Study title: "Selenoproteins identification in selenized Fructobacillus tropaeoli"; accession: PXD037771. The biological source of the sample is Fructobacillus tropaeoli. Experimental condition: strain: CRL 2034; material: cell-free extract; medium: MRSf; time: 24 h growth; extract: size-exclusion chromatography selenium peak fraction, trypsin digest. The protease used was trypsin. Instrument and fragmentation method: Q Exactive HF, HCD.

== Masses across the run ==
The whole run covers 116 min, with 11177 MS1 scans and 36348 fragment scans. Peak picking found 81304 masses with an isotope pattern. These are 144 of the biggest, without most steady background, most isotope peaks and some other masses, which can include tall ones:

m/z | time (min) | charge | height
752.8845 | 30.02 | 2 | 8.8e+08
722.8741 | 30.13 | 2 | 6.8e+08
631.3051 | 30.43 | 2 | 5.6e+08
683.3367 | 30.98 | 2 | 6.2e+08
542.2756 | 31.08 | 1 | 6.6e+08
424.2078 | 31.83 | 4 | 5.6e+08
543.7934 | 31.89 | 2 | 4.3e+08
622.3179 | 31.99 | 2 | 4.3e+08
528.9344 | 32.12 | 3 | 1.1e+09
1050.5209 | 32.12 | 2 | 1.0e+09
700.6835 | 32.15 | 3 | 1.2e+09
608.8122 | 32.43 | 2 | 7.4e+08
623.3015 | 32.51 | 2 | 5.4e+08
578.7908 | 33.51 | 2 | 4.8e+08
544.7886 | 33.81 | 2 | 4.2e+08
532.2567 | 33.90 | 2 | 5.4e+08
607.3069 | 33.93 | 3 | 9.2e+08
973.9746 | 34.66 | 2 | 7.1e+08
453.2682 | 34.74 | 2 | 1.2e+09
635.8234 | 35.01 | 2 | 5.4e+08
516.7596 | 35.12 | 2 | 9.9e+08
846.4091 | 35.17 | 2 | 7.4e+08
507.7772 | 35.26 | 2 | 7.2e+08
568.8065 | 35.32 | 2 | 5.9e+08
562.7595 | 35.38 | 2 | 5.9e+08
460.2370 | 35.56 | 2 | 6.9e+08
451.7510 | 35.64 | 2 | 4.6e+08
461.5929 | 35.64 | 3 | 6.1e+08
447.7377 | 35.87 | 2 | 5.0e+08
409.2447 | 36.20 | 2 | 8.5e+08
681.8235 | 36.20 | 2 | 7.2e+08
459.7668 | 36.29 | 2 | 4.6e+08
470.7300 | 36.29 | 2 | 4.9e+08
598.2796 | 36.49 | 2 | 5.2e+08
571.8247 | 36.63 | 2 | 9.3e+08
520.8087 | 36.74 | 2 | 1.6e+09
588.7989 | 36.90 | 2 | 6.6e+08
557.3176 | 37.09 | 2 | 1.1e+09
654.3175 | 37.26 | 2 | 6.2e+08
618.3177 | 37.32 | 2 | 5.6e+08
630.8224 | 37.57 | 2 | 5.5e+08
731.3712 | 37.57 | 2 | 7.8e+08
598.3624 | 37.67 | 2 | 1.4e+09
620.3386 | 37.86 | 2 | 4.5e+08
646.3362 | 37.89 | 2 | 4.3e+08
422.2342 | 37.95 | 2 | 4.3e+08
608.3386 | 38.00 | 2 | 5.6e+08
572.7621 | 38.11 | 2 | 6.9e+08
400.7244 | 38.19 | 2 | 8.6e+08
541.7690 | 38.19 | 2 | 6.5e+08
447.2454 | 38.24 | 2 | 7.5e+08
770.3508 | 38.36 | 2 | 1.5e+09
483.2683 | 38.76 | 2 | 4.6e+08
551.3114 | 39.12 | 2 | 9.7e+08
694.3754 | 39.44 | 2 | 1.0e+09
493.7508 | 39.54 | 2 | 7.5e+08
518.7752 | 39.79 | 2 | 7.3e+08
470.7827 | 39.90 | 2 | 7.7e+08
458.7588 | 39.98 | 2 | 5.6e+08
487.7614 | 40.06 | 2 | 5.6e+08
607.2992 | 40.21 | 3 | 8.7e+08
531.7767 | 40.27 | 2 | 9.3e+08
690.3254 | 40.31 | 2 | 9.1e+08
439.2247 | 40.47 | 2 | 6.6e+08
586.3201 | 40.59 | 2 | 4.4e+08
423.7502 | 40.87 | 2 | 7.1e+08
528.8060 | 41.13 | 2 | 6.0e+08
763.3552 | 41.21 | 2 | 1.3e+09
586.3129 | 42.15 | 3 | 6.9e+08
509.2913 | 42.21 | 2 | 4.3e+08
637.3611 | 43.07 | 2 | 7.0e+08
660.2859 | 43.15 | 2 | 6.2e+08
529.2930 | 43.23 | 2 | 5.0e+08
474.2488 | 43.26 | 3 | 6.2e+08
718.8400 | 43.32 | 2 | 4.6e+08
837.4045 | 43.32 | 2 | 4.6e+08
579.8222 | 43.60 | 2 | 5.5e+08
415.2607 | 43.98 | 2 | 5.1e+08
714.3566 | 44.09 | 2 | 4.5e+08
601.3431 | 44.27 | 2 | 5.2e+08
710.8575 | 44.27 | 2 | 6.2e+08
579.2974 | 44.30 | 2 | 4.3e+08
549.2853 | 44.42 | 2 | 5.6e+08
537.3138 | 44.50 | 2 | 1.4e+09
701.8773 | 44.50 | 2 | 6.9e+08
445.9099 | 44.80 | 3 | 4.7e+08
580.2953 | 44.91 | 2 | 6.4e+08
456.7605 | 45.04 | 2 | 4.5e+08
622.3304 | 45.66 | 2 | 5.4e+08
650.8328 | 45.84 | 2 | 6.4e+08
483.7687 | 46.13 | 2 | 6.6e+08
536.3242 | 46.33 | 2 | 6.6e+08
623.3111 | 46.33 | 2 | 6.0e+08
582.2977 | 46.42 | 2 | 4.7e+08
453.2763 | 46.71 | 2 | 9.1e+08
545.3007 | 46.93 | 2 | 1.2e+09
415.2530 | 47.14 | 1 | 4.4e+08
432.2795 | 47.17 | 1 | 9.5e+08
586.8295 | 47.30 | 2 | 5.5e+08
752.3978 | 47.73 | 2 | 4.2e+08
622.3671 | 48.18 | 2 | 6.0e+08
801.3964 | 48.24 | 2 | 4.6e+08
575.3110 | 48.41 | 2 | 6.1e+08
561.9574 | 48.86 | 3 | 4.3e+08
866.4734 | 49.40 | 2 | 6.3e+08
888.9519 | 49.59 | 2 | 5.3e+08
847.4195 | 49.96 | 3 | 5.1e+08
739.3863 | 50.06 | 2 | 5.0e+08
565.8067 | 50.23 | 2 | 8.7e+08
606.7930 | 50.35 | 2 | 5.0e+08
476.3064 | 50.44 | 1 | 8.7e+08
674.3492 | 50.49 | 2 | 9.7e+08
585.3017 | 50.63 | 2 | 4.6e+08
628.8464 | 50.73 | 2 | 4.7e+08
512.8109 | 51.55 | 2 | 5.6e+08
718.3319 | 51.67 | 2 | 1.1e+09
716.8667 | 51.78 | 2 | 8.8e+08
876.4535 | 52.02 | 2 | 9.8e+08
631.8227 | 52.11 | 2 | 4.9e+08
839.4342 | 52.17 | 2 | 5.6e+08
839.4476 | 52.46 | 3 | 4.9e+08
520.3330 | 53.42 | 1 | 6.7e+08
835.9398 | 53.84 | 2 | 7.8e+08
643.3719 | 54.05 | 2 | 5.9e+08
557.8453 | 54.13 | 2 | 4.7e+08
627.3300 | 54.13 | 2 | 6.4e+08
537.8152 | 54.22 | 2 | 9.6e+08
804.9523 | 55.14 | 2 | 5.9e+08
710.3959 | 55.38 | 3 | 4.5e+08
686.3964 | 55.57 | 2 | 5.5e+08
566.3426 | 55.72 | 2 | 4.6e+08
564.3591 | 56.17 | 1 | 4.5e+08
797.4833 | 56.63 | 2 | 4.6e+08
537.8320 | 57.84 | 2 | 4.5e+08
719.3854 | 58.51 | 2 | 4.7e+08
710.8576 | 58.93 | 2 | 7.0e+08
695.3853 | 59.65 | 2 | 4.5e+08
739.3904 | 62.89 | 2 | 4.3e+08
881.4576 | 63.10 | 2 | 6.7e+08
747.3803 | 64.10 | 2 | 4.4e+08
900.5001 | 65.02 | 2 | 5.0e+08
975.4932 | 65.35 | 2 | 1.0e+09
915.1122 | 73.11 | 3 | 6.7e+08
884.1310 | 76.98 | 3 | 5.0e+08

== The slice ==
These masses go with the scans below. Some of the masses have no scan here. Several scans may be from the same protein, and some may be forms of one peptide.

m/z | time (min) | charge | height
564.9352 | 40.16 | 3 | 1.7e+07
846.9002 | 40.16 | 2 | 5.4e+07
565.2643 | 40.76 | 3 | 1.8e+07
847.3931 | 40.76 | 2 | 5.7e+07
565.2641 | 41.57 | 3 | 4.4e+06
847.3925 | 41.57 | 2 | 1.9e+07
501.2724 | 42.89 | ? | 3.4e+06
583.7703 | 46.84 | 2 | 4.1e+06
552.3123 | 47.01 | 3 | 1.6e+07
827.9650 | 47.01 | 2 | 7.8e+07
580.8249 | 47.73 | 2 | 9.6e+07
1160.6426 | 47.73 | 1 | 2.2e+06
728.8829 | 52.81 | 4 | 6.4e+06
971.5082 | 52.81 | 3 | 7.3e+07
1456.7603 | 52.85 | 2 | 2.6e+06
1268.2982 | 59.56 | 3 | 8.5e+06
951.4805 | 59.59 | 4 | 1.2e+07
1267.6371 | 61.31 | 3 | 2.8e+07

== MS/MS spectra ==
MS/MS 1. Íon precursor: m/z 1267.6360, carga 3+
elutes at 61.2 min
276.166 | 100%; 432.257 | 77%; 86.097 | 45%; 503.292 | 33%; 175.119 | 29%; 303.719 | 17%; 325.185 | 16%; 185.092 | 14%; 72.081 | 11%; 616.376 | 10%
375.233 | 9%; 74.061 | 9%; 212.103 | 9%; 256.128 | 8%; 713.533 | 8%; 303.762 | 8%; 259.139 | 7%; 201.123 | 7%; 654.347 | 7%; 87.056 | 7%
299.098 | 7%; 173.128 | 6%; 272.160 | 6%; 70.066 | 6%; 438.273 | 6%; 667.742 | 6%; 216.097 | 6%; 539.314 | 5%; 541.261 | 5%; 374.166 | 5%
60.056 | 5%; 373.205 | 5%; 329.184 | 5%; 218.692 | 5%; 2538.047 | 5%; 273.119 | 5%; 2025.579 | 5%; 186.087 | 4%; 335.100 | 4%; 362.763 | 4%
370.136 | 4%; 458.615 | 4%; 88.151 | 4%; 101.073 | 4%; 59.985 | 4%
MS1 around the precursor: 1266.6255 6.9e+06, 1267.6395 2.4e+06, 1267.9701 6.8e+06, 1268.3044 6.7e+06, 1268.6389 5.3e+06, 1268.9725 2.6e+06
Peaks accounted for:
y1: 175.119
y2: 276.166
y3: 375.233
y4: 432.257
y5: 503.292
y6: 616.376
b3: 325.185
b4: 438.273
b5: 539.314
b6: 654.347
y2-NH3: 259.139
int. SI-CO: 173.128
int. GQ: 186.087
int. SI: 201.123
int. PN: 212.103
int. TN: 216.097
int. NLT: 329.184
int. GTTN: 374.166
int. PNLTD: 541.261
immonium P: 70.066
immonium V: 72.081
immonium T: 74.061
immonium L/I: 86.097
immonium N: 87.056
Assignment: LPNLTDTQAGQANDSITNAVNSGTTNINAATDLAGVTR at M+1 (prob. 0.70); else another sequence or form (prob. 0.30)

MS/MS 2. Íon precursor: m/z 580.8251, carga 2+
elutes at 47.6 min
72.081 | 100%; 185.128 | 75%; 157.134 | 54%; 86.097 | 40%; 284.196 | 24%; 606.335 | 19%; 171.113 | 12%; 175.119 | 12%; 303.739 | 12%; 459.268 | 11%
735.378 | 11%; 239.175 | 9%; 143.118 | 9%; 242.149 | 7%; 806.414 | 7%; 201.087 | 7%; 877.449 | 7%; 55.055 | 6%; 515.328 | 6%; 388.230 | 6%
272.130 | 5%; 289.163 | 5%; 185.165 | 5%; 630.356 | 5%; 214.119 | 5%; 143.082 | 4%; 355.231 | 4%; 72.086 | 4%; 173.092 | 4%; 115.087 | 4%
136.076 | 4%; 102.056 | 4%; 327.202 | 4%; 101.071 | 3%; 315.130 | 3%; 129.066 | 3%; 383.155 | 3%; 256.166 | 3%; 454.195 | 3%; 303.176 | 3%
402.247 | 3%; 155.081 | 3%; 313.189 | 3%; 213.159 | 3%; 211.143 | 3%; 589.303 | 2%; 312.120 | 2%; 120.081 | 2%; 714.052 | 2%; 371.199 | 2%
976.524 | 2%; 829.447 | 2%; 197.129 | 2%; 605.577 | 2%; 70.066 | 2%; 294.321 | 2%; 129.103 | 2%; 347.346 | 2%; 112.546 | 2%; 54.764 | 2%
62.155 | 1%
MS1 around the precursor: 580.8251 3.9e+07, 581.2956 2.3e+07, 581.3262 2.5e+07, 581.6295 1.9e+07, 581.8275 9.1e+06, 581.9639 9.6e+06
Peaks accounted for:
y1: 175.119
y2: 289.163
y3: 388.230
y4: 459.268
y5: 606.335
y6: 735.378
y7: 806.414
y8: 877.449
y9: 976.524
b2: 185.128
b3: 284.196
b4: 355.231
y3-NH3: 371.199
y5-NH3: 589.303
a2: 157.134
int. AA-CO: 115.087
int. AA: 143.082
int. VA-CO: 143.118
int. VA: 171.113
int. AE-CO: 173.092
int. LV-CO: 185.165
int. AE: 201.087
int. LV: 213.159
int. VN: 214.119
int. VAA: 242.149
immonium V: 72.081
immonium L/I: 86.097
immonium E: 102.056
immonium F: 120.081
Assignment: ALVAAEFAVNR (prob. 0.99)

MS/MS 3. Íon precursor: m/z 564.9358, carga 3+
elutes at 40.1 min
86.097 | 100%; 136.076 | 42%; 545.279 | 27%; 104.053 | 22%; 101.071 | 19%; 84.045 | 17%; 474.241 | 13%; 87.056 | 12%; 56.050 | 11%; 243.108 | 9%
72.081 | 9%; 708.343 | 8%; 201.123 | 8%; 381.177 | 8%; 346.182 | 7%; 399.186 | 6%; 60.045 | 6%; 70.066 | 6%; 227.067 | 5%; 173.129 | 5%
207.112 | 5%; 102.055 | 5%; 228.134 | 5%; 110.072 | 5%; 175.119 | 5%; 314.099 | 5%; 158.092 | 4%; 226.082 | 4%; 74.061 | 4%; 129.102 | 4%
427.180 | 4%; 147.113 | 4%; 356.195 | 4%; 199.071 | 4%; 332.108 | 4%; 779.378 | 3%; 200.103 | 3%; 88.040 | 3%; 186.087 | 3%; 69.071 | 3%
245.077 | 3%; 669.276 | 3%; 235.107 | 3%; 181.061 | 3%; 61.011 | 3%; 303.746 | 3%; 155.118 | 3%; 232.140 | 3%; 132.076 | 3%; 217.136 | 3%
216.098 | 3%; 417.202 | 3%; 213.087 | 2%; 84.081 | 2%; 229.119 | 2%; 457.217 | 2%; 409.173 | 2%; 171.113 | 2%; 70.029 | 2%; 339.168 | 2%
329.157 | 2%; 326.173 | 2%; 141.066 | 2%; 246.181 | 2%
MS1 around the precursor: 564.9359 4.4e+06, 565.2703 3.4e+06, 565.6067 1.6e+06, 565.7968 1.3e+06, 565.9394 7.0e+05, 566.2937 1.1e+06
Peaks accounted for:
y1: 175.119
y2: 232.140
y3: 346.182
y4: 474.241
y5: 545.279
y6: 708.343
y7: 779.378
b2: 245.077
b3: 332.108
y1-NH3: 158.092
y3-NH3: 329.157
y4-NH3: 457.217
b2-H2O: 227.067
b3-H2O: 314.099
b4-H2O: 427.180
b6-H2O: 669.276
a1: 102.055
int. SI-CO: 173.129
int. NA: 186.087
int. AQ: 200.103
int. SI: 201.123
int. AY-CO: 207.112
int. IN: 228.134
int. AY: 235.107
int. NQ: 243.108
int. INQ: 356.195
immonium S: 60.045
immonium E-H2O: 84.045
immonium L/I: 86.097
immonium N: 87.056
immonium D: 88.040
immonium Q: 101.071
immonium Y: 136.076
Assignment: EDSINQLNAYAQNGR (prob. 0.99)

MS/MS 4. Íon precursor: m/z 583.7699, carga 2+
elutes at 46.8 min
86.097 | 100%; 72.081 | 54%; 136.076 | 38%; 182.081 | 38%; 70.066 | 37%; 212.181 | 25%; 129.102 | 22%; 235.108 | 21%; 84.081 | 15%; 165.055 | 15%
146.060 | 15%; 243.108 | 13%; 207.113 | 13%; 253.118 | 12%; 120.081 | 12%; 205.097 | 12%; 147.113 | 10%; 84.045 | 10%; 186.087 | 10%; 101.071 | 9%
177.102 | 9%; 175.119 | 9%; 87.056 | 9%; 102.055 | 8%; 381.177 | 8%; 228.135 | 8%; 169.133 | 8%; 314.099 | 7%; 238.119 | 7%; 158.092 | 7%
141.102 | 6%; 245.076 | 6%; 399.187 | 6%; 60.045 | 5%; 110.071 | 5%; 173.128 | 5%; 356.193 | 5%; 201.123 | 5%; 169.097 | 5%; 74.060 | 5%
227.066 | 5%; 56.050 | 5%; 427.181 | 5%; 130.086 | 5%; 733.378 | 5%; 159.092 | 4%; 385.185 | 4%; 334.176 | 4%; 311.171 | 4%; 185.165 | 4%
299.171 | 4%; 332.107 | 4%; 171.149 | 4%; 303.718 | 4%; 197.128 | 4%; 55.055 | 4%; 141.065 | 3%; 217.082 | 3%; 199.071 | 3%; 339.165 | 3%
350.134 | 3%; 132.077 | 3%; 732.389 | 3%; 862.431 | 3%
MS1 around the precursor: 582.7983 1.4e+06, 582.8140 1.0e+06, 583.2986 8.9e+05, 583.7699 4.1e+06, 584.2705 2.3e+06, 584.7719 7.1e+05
Relative to scan 3, the neutral mass is about 526.26 Da lighter. Shared peaks include scan 3's b2 and b3. Shifted by that mass: scan 3's y6 to 182.081 (y1 here), y7 to 253.118 (y2 here).
Peaks accounted for:
y1: 182.081
y2: 253.118
b2: 245.076
b3: 332.107
y2-H2O: 235.108
y3-NH3: 350.134
b2-H2O: 227.066
b3-H2O: 314.099
b4-H2O: 427.181
a1: 102.055
a2: 217.082
int. LNA: 299.171
int. INQ: 356.193
immonium S: 60.045
immonium E-H2O: 84.045
immonium L/I: 86.097
immonium N: 87.056
immonium Q: 101.071
immonium Y: 136.076
Assignment: EDSINQLNAY (prob. 0.50); else another sequence or form (prob. 0.50)

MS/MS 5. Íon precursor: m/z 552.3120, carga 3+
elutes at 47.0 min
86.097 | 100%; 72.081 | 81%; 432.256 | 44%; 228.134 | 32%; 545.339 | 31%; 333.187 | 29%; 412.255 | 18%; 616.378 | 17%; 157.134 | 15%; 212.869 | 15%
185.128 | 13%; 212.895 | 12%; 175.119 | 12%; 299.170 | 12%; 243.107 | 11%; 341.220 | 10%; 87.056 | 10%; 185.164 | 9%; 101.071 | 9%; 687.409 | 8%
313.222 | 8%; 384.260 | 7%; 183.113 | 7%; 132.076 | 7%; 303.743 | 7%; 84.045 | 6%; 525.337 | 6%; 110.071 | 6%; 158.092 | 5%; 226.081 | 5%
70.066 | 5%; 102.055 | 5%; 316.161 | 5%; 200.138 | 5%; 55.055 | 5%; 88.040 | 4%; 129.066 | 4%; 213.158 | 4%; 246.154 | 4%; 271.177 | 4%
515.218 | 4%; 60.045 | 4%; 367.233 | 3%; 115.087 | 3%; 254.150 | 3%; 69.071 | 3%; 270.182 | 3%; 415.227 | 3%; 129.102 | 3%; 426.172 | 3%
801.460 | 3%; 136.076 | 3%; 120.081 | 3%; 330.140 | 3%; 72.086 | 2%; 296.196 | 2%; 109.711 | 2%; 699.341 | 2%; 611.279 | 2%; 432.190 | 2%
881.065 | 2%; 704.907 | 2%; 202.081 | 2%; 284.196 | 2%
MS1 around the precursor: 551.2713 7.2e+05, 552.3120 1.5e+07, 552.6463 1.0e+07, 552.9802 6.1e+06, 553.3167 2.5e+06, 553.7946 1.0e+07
Peaks accounted for:
y1: 175.119
y2: 246.154
y3: 333.187
y4: 432.256
y5: 545.339
y6: 616.378
y7: 687.409
y8: 801.460
b2: 129.066
b3: 228.134
b4: 341.220
b5: 412.255
b6: 525.337
y1-NH3: 158.092
y3-NH3: 316.161
y4-NH3: 415.227
a2: 101.071
a3: 200.138
a4: 313.222
a5: 384.260
int. IA-CO: 157.134
int. IA: 185.128
int. VI-CO: 185.164
int. SN: 202.081
int. VI: 213.158
int. NQ: 243.107
int. GVI: 270.182
int. VIA: 284.196
int. AIN: 299.170
int. NQS: 330.140
immonium S: 60.045
immonium V: 72.081
immonium Q-NH3: 84.045
immonium L/I: 86.097
immonium N: 87.056
Assignment: AGVIAINQSNAALVSAR (prob. 0.99)

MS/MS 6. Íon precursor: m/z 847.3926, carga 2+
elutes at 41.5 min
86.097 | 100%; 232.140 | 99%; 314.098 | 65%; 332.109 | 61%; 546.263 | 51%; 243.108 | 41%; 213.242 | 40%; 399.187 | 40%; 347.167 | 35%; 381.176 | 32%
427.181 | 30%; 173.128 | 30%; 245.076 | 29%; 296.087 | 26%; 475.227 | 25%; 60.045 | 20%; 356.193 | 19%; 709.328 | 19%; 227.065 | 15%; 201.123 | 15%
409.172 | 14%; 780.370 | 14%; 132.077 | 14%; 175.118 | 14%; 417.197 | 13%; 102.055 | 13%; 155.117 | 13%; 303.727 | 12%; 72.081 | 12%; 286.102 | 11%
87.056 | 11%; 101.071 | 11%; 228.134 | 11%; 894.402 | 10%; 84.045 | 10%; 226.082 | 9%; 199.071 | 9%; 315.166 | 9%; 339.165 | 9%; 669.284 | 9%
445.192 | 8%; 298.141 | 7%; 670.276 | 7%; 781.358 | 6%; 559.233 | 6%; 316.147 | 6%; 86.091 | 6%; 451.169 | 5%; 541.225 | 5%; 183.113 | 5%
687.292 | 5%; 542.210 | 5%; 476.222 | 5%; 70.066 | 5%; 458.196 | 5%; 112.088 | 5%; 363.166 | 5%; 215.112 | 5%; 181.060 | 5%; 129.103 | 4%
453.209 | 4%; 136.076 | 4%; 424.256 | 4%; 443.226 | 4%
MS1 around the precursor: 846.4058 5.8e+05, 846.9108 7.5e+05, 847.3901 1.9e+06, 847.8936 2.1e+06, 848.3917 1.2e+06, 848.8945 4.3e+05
Relative to scan 3, the neutral mass is about 0.99 Da heavier. Shared peaks include that scan's b2, b3, y1 and y2. Shifted by that mass: scan 3's y3 to 347.167, y4 to 475.227, y5 to 546.263, y6 to 709.328, y7 to 780.370.
Peaks accounted for:
y1: 175.118
y2: 232.140
y3: 347.167
y4: 475.227
y5: 546.263
y6: 709.328
y7: 780.370
y8: 894.402
b2: 245.076
b3: 332.109
b4: 445.192
b5: 559.233
b6: 687.292
y2-NH3: 215.112
y4-NH3: 458.196
b2-H2O: 227.065
b3-H2O: 314.098
b4-H2O: 427.181
b5-H2O: 541.225
b5-NH3: 542.210
b6-H2O: 669.284
b6-NH3: 670.276
a1: 102.055
a4: 417.197
int. SI-CO: 173.128
int. SI-H2O: 183.113
int. SI: 201.123
int. IN: 228.134
int. NQ: 243.108
int. DSI-H2O: 298.141
int. SIN: 315.166
int. DSI: 316.147
int. INQ: 356.193
int. YAQ: 363.166
int. SINQ: 443.226
immonium S: 60.045
immonium E-H2O: 84.045
immonium L/I: 86.097
immonium N: 87.056
immonium Q: 101.071
immonium R-NH3: 112.088
immonium Y: 136.076
Assignment: EDSINQLNAYAQN[+0.9840]GR (prob. 0.99)

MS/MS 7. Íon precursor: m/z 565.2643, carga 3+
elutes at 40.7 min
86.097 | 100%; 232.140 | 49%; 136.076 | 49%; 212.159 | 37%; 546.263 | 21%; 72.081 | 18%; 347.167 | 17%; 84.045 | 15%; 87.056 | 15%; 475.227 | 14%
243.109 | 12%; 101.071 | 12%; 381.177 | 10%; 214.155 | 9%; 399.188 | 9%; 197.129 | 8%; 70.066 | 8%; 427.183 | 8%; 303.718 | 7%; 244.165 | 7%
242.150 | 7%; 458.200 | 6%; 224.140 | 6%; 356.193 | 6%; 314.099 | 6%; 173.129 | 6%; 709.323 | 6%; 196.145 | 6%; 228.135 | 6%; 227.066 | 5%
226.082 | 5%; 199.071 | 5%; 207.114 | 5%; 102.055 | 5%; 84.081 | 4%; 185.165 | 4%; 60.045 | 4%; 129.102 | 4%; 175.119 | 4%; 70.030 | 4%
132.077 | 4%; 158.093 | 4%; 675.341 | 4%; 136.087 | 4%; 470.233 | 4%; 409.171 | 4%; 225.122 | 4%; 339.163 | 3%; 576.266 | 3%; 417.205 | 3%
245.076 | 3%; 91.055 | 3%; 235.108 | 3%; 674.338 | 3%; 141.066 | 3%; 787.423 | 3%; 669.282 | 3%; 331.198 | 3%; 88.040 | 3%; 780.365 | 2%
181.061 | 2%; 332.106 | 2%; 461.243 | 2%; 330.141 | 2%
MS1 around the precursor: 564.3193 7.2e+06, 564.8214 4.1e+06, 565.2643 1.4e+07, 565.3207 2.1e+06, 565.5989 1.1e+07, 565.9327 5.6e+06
The same neutral mass as scan 6, in a different charge state. The peaks in common include scan 6's b3, y1, y2, y3, y4, y5, y6 and y7.
Peaks accounted for:
y1: 175.119
y2: 232.140
y3: 347.167
y4: 475.227
y5: 546.263
y6: 709.323
y7: 780.365
b2: 245.076
b3: 332.106
y1-NH3: 158.093
y3-NH3: 330.141
y4-NH3: 458.200
b2-H2O: 227.066
b3-H2O: 314.099
b4-H2O: 427.183
b6-H2O: 669.282
a1: 102.055
int. AY-CO: 207.114
int. QL-CO: 214.155
int. IN: 228.135
int. AY: 235.108
int. QL: 242.150
int. NQ: 243.109
int. INQ: 356.193
int. NQLN: 470.233
immonium S: 60.045
immonium E-H2O: 84.045
immonium L/I: 86.097
immonium N: 87.056
immonium D: 88.040
immonium Q: 101.071
immonium Y: 136.076
Assignment: EDSINQLNAYAQN[+0.9840]GR (prob. 0.99)

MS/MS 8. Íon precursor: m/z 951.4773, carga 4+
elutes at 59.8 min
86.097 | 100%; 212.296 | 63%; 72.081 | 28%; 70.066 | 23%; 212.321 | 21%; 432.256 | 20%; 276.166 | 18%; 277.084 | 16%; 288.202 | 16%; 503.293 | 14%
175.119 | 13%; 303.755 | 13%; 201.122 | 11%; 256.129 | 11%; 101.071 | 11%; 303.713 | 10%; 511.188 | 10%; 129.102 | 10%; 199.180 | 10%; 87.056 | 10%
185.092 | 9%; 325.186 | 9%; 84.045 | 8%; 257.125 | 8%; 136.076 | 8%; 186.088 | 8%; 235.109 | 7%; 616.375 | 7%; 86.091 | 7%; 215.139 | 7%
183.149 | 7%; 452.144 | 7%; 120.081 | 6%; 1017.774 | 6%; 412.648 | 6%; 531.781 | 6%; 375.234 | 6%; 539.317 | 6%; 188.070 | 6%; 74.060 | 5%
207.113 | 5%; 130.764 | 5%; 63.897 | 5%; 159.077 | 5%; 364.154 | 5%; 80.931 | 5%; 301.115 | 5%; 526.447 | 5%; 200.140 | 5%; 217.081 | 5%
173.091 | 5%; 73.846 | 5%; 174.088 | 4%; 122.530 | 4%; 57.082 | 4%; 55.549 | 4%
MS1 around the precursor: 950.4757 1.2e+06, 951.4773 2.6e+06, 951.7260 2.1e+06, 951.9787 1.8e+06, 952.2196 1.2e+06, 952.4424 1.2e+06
Peaks accounted for:
y1: 175.119
y2: 276.166
y3: 375.234
y4: 432.256
y5: 503.293
y6: 616.375
b3: 325.186
b5: 539.317
a2: 183.149
int. QAG: 257.125
int. AND: 301.115
immonium P: 70.066
immonium V: 72.081
immonium T: 74.060
immonium Q-NH3: 84.045
immonium L/I: 86.097
immonium N: 87.056
immonium Q: 101.071
Assignment: LPNLTDTQAGQANDSITNAVNSGTTNINAATDLAGVTR at M+3 (prob. 0.55); else another sequence or form (prob. 0.45)

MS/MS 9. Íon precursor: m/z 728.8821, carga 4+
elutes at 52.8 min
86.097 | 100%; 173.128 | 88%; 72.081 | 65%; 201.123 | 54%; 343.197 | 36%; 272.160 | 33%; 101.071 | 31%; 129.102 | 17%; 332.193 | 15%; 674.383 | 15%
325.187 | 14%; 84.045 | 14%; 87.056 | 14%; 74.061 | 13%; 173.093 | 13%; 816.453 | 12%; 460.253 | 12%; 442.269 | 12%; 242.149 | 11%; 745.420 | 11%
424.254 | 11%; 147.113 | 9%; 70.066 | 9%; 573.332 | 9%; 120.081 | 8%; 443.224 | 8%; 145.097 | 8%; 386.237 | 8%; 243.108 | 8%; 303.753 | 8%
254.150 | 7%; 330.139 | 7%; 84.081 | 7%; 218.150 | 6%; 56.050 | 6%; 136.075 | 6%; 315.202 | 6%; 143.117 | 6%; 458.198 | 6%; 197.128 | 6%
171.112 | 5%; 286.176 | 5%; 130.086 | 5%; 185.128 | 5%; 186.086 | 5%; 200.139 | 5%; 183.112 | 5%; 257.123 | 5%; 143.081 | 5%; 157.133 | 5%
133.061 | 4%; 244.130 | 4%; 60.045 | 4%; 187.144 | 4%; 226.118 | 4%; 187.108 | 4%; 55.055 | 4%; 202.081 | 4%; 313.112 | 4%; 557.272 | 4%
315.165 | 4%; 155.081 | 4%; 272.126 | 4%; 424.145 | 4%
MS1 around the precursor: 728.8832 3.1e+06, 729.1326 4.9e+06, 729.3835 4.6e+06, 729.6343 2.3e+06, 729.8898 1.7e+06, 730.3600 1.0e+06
Peaks accounted for:
y1: 147.113
y1++: 74.061
y2: 218.150
y3: 332.193
y4: 460.253
y5: 573.332
y6: 674.383
y7: 745.420
y8: 816.453
b2: 201.123
b3: 272.160
b4: 343.197
b5: 442.269
y1-H2O: 129.102
y1-NH3: 130.086
y2-H2O: 200.139
y3-NH3: 315.165
y4-NH3: 443.224
b2-H2O: 183.112
b3-H2O: 254.150
b4-H2O: 325.187
b5-H2O: 424.254
a2: 173.128
a4: 315.202
int. AA: 143.081
int. VA-CO: 143.117
int. TA-CO: 145.097
int. TA-H2O: 155.081
int. AI-CO: 157.133
int. VA: 171.112
int. TA: 173.093
int. AI: 185.128
int. NA: 186.086
int. SN: 202.081
int. AAT-H2O: 226.118
int. LQ: 242.149
int. QN: 243.108
int. AAT: 244.130
int. QQ: 257.123
int. LTA: 286.176
int. SNQ: 330.139
int. SNQQ: 458.198
immonium S: 60.045
immonium V: 72.081
immonium Q-NH3: 84.045
immonium K-NH3: 84.081
immonium L/I: 86.097
immonium N: 87.056
immonium Q: 101.071
Assignment: TVAAVTADQNNGLTAISNQQVAATLQNAK (prob. 0.90)

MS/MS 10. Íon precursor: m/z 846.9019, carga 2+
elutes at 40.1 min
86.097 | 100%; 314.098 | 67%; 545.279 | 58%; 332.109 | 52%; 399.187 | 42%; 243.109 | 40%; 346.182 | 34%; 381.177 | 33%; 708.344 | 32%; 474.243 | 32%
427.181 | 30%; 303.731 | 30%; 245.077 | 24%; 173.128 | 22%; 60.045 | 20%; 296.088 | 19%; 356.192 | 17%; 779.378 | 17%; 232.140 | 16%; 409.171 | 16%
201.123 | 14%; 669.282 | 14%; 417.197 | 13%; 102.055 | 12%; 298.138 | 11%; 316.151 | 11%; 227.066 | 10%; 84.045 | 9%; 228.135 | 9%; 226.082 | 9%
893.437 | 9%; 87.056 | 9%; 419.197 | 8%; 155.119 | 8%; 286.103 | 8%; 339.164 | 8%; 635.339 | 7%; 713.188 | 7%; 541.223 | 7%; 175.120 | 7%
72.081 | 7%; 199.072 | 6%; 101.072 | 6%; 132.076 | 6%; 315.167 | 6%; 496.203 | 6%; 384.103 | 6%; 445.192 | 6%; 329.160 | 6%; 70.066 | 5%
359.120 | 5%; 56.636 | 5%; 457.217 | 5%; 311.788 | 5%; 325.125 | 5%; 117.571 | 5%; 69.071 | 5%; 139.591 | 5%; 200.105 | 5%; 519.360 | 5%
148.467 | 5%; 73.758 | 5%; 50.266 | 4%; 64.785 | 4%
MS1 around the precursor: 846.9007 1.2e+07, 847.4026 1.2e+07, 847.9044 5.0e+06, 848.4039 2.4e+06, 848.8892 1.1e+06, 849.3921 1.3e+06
The same neutral mass as scan 3, at another charge and at about the same time. The peaks in common include scan 3's b3, y1, y2, y3, y4, y5, y6 and y7.
Peaks accounted for:
y1: 175.120
y2: 232.140
y3: 346.182
y4: 474.243
y5: 545.279
y6: 708.344
y7: 779.378
y8: 893.437
b2: 245.077
b3: 332.109
b4: 445.192
y3-NH3: 329.160
y4-NH3: 457.217
b2-H2O: 227.066
b3-H2O: 314.098
b4-H2O: 427.181
b5-H2O: 541.223
b6-H2O: 669.282
a1: 102.055
a4: 417.197
int. SI-CO: 173.128
int. AQ: 200.105
int. SI: 201.123
int. IN: 228.135
int. NQ: 243.109
int. DSI-H2O: 298.138
int. SIN: 315.167
int. DSI: 316.151
int. INQ: 356.192
immonium S: 60.045
immonium E-H2O: 84.045
immonium L/I: 86.097
immonium N: 87.056
immonium Q: 101.072
Assignment: EDSINQLNAYAQNGR (prob. 0.99)

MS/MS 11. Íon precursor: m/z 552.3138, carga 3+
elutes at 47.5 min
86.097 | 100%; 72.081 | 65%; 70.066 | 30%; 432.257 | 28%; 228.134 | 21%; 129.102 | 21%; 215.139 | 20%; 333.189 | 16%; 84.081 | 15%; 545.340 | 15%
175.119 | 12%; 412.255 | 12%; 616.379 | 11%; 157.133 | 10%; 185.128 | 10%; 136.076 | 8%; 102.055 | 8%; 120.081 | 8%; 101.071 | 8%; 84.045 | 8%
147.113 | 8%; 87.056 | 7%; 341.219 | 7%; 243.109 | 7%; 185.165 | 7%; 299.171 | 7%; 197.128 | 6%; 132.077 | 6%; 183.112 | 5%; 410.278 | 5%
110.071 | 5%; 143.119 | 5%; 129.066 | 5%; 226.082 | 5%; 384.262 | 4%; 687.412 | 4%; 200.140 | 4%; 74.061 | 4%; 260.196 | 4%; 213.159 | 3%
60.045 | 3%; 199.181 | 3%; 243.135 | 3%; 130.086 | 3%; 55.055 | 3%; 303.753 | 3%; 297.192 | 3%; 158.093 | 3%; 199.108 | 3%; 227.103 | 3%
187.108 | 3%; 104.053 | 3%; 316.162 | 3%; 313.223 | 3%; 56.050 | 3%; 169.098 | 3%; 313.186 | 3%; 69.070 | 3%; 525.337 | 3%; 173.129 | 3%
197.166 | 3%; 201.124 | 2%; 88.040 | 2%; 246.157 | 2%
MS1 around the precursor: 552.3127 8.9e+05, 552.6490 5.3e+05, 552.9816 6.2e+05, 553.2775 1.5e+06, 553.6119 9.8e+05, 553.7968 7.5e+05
Same precursor as scan 5 and at about the same time. Shared peaks include that scan's b6, y1, y2, y3, y4, y5, y6 and y7.
Peaks accounted for:
y1: 175.119
y2: 246.157
y3: 333.189
y4: 432.257
y5: 545.340
y6: 616.379
y7: 687.412
b2: 129.066
b3: 228.134
b4: 341.219
b5: 412.255
b6: 525.337
y1-NH3: 158.093
y3-NH3: 316.162
a2: 101.071
a3: 200.140
a4: 313.223
a5: 384.262
int. IA-CO: 157.133
int. VS-H2O: 169.098
int. IA: 185.128
int. VI-CO: 185.165
int. VS: 187.108
int. VI: 213.159
int. NQ: 243.109
int. AIN: 299.171
immonium S: 60.045
immonium V: 72.081
immonium Q-NH3: 84.045
immonium L/I: 86.097
immonium N: 87.056
Assignment: AGVIAINQSNAALVSAR (prob. 0.99)

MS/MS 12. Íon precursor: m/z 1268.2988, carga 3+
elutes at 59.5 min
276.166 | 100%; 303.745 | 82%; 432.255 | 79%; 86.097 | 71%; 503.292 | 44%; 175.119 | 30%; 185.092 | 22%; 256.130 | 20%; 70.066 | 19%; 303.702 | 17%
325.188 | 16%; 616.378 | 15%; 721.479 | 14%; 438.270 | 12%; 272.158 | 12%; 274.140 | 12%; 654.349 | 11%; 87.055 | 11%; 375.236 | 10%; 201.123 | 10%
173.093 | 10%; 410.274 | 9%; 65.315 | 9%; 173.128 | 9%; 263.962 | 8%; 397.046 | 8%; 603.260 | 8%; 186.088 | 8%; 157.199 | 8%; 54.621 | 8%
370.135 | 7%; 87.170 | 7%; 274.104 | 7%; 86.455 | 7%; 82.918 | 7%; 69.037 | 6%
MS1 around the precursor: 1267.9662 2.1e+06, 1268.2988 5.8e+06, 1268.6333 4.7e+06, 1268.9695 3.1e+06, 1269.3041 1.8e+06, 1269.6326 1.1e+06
Peaks accounted for:
y1: 175.119
y2: 276.166
y3: 375.236
y4: 432.255
y5: 503.292
y6: 616.378
b3: 325.188
b4: 438.270
b6: 654.349
a4: 410.274
int. AT: 173.093
int. SI-CO: 173.128
int. GQ: 186.088
int. SI: 201.123
immonium P: 70.066
immonium L/I: 86.097
immonium N: 87.055
Assignment: LPNLTDTQAGQANDSITNAVNSGTTNINAATDLAGVTR at M+3 (prob. 0.55); else another sequence or form (prob. 0.45)

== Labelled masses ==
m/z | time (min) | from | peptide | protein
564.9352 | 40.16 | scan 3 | EDSINQLNAYAQNGR | Exopolysaccharide export protein/domain GumC/Wzc1 (GumC) (A0ABN9YNG7)
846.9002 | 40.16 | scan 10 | EDSINQLNAYAQNGR | Exopolysaccharide export protein/domain GumC/Wzc1 (GumC) (A0ABN9YNG7)
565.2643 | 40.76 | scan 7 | EDSINQLNAYAQN[+0.9840]GR | Exopolysaccharide export protein/domain GumC/Wzc1 (GumC) (A0ABN9YNG7)
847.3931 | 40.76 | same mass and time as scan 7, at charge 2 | EDSINQLNAYAQN[+0.9840]GR | Exopolysaccharide export protein/domain GumC/Wzc1 (GumC) (A0ABN9YNG7)
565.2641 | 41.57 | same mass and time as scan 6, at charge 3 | EDSINQLNAYAQN[+0.9840]GR | Exopolysaccharide export protein/domain GumC/Wzc1 (GumC) (A0ABN9YNG7)
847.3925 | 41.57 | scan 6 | EDSINQLNAYAQN[+0.9840]GR | Exopolysaccharide export protein/domain GumC/Wzc1 (GumC) (A0ABN9YNG7)
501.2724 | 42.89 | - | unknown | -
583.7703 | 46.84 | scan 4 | EDSINQLNAY (uncertain) | Exopolysaccharide export protein/domain GumC/Wzc1 (GumC) (A0ABN9YNG7), if the peptide is right
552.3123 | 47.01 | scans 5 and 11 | AGVIAINQSNAALVSAR | Exopolysaccharide export protein/domain GumC/Wzc1 (GumC) (A0ABN9YNG7)
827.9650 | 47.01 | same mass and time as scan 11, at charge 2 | AGVIAINQSNAALVSAR | Exopolysaccharide export protein/domain GumC/Wzc1 (GumC) (A0ABN9YNG7)
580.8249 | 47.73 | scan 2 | ALVAAEFAVNR | Exopolysaccharide export protein/domain GumC/Wzc1 (GumC) (A0ABN9YNG7)
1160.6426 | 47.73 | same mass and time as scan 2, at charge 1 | ALVAAEFAVNR | Exopolysaccharide export protein/domain GumC/Wzc1 (GumC) (A0ABN9YNG7)
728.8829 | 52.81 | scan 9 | TVAAVTADQNNGLTAISNQQVAATLQNAK | Exopolysaccharide export protein/domain GumC/Wzc1 (GumC) (A0ABN9YNG7)
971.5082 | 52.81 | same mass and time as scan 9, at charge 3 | TVAAVTADQNNGLTAISNQQVAATLQNAK | Exopolysaccharide export protein/domain GumC/Wzc1 (GumC) (A0ABN9YNG7)
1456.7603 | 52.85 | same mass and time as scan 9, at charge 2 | TVAAVTADQNNGLTAISNQQVAATLQNAK | Exopolysaccharide export protein/domain GumC/Wzc1 (GumC) (A0ABN9YNG7)
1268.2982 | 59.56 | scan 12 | LPNLTDTQAGQANDSITNAVNSGTTNINAATDLAGVTR at M+3 (uncertain) | Exopolysaccharide export protein/domain GumC/Wzc1 (GumC) (A0ABN9YNG7), if the peptide is right
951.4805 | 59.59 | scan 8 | LPNLTDTQAGQANDSITNAVNSGTTNINAATDLAGVTR at M+3 (uncertain) | Exopolysaccharide export protein/domain GumC/Wzc1 (GumC) (A0ABN9YNG7), if the peptide is right
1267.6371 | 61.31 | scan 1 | LPNLTDTQAGQANDSITNAVNSGTTNINAATDLAGVTR at M+1 (uncertain) | Exopolysaccharide export protein/domain GumC/Wzc1 (GumC) (A0ABN9YNG7), if the peptide is right

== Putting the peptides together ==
- Scans 2, 3, 5, 6, 7, 9, 10 and 11: 4 peptides of Exopolysaccharide export protein/domain GumC/Wzc1 (GumC) (R53137_KAKDMLNK_00104, A0ABN9YNG7). These scans cover residues 1662-1705 and 1749-1776 of its 5165 residues. Scans 1, 4, 8 and 12 may belong here too.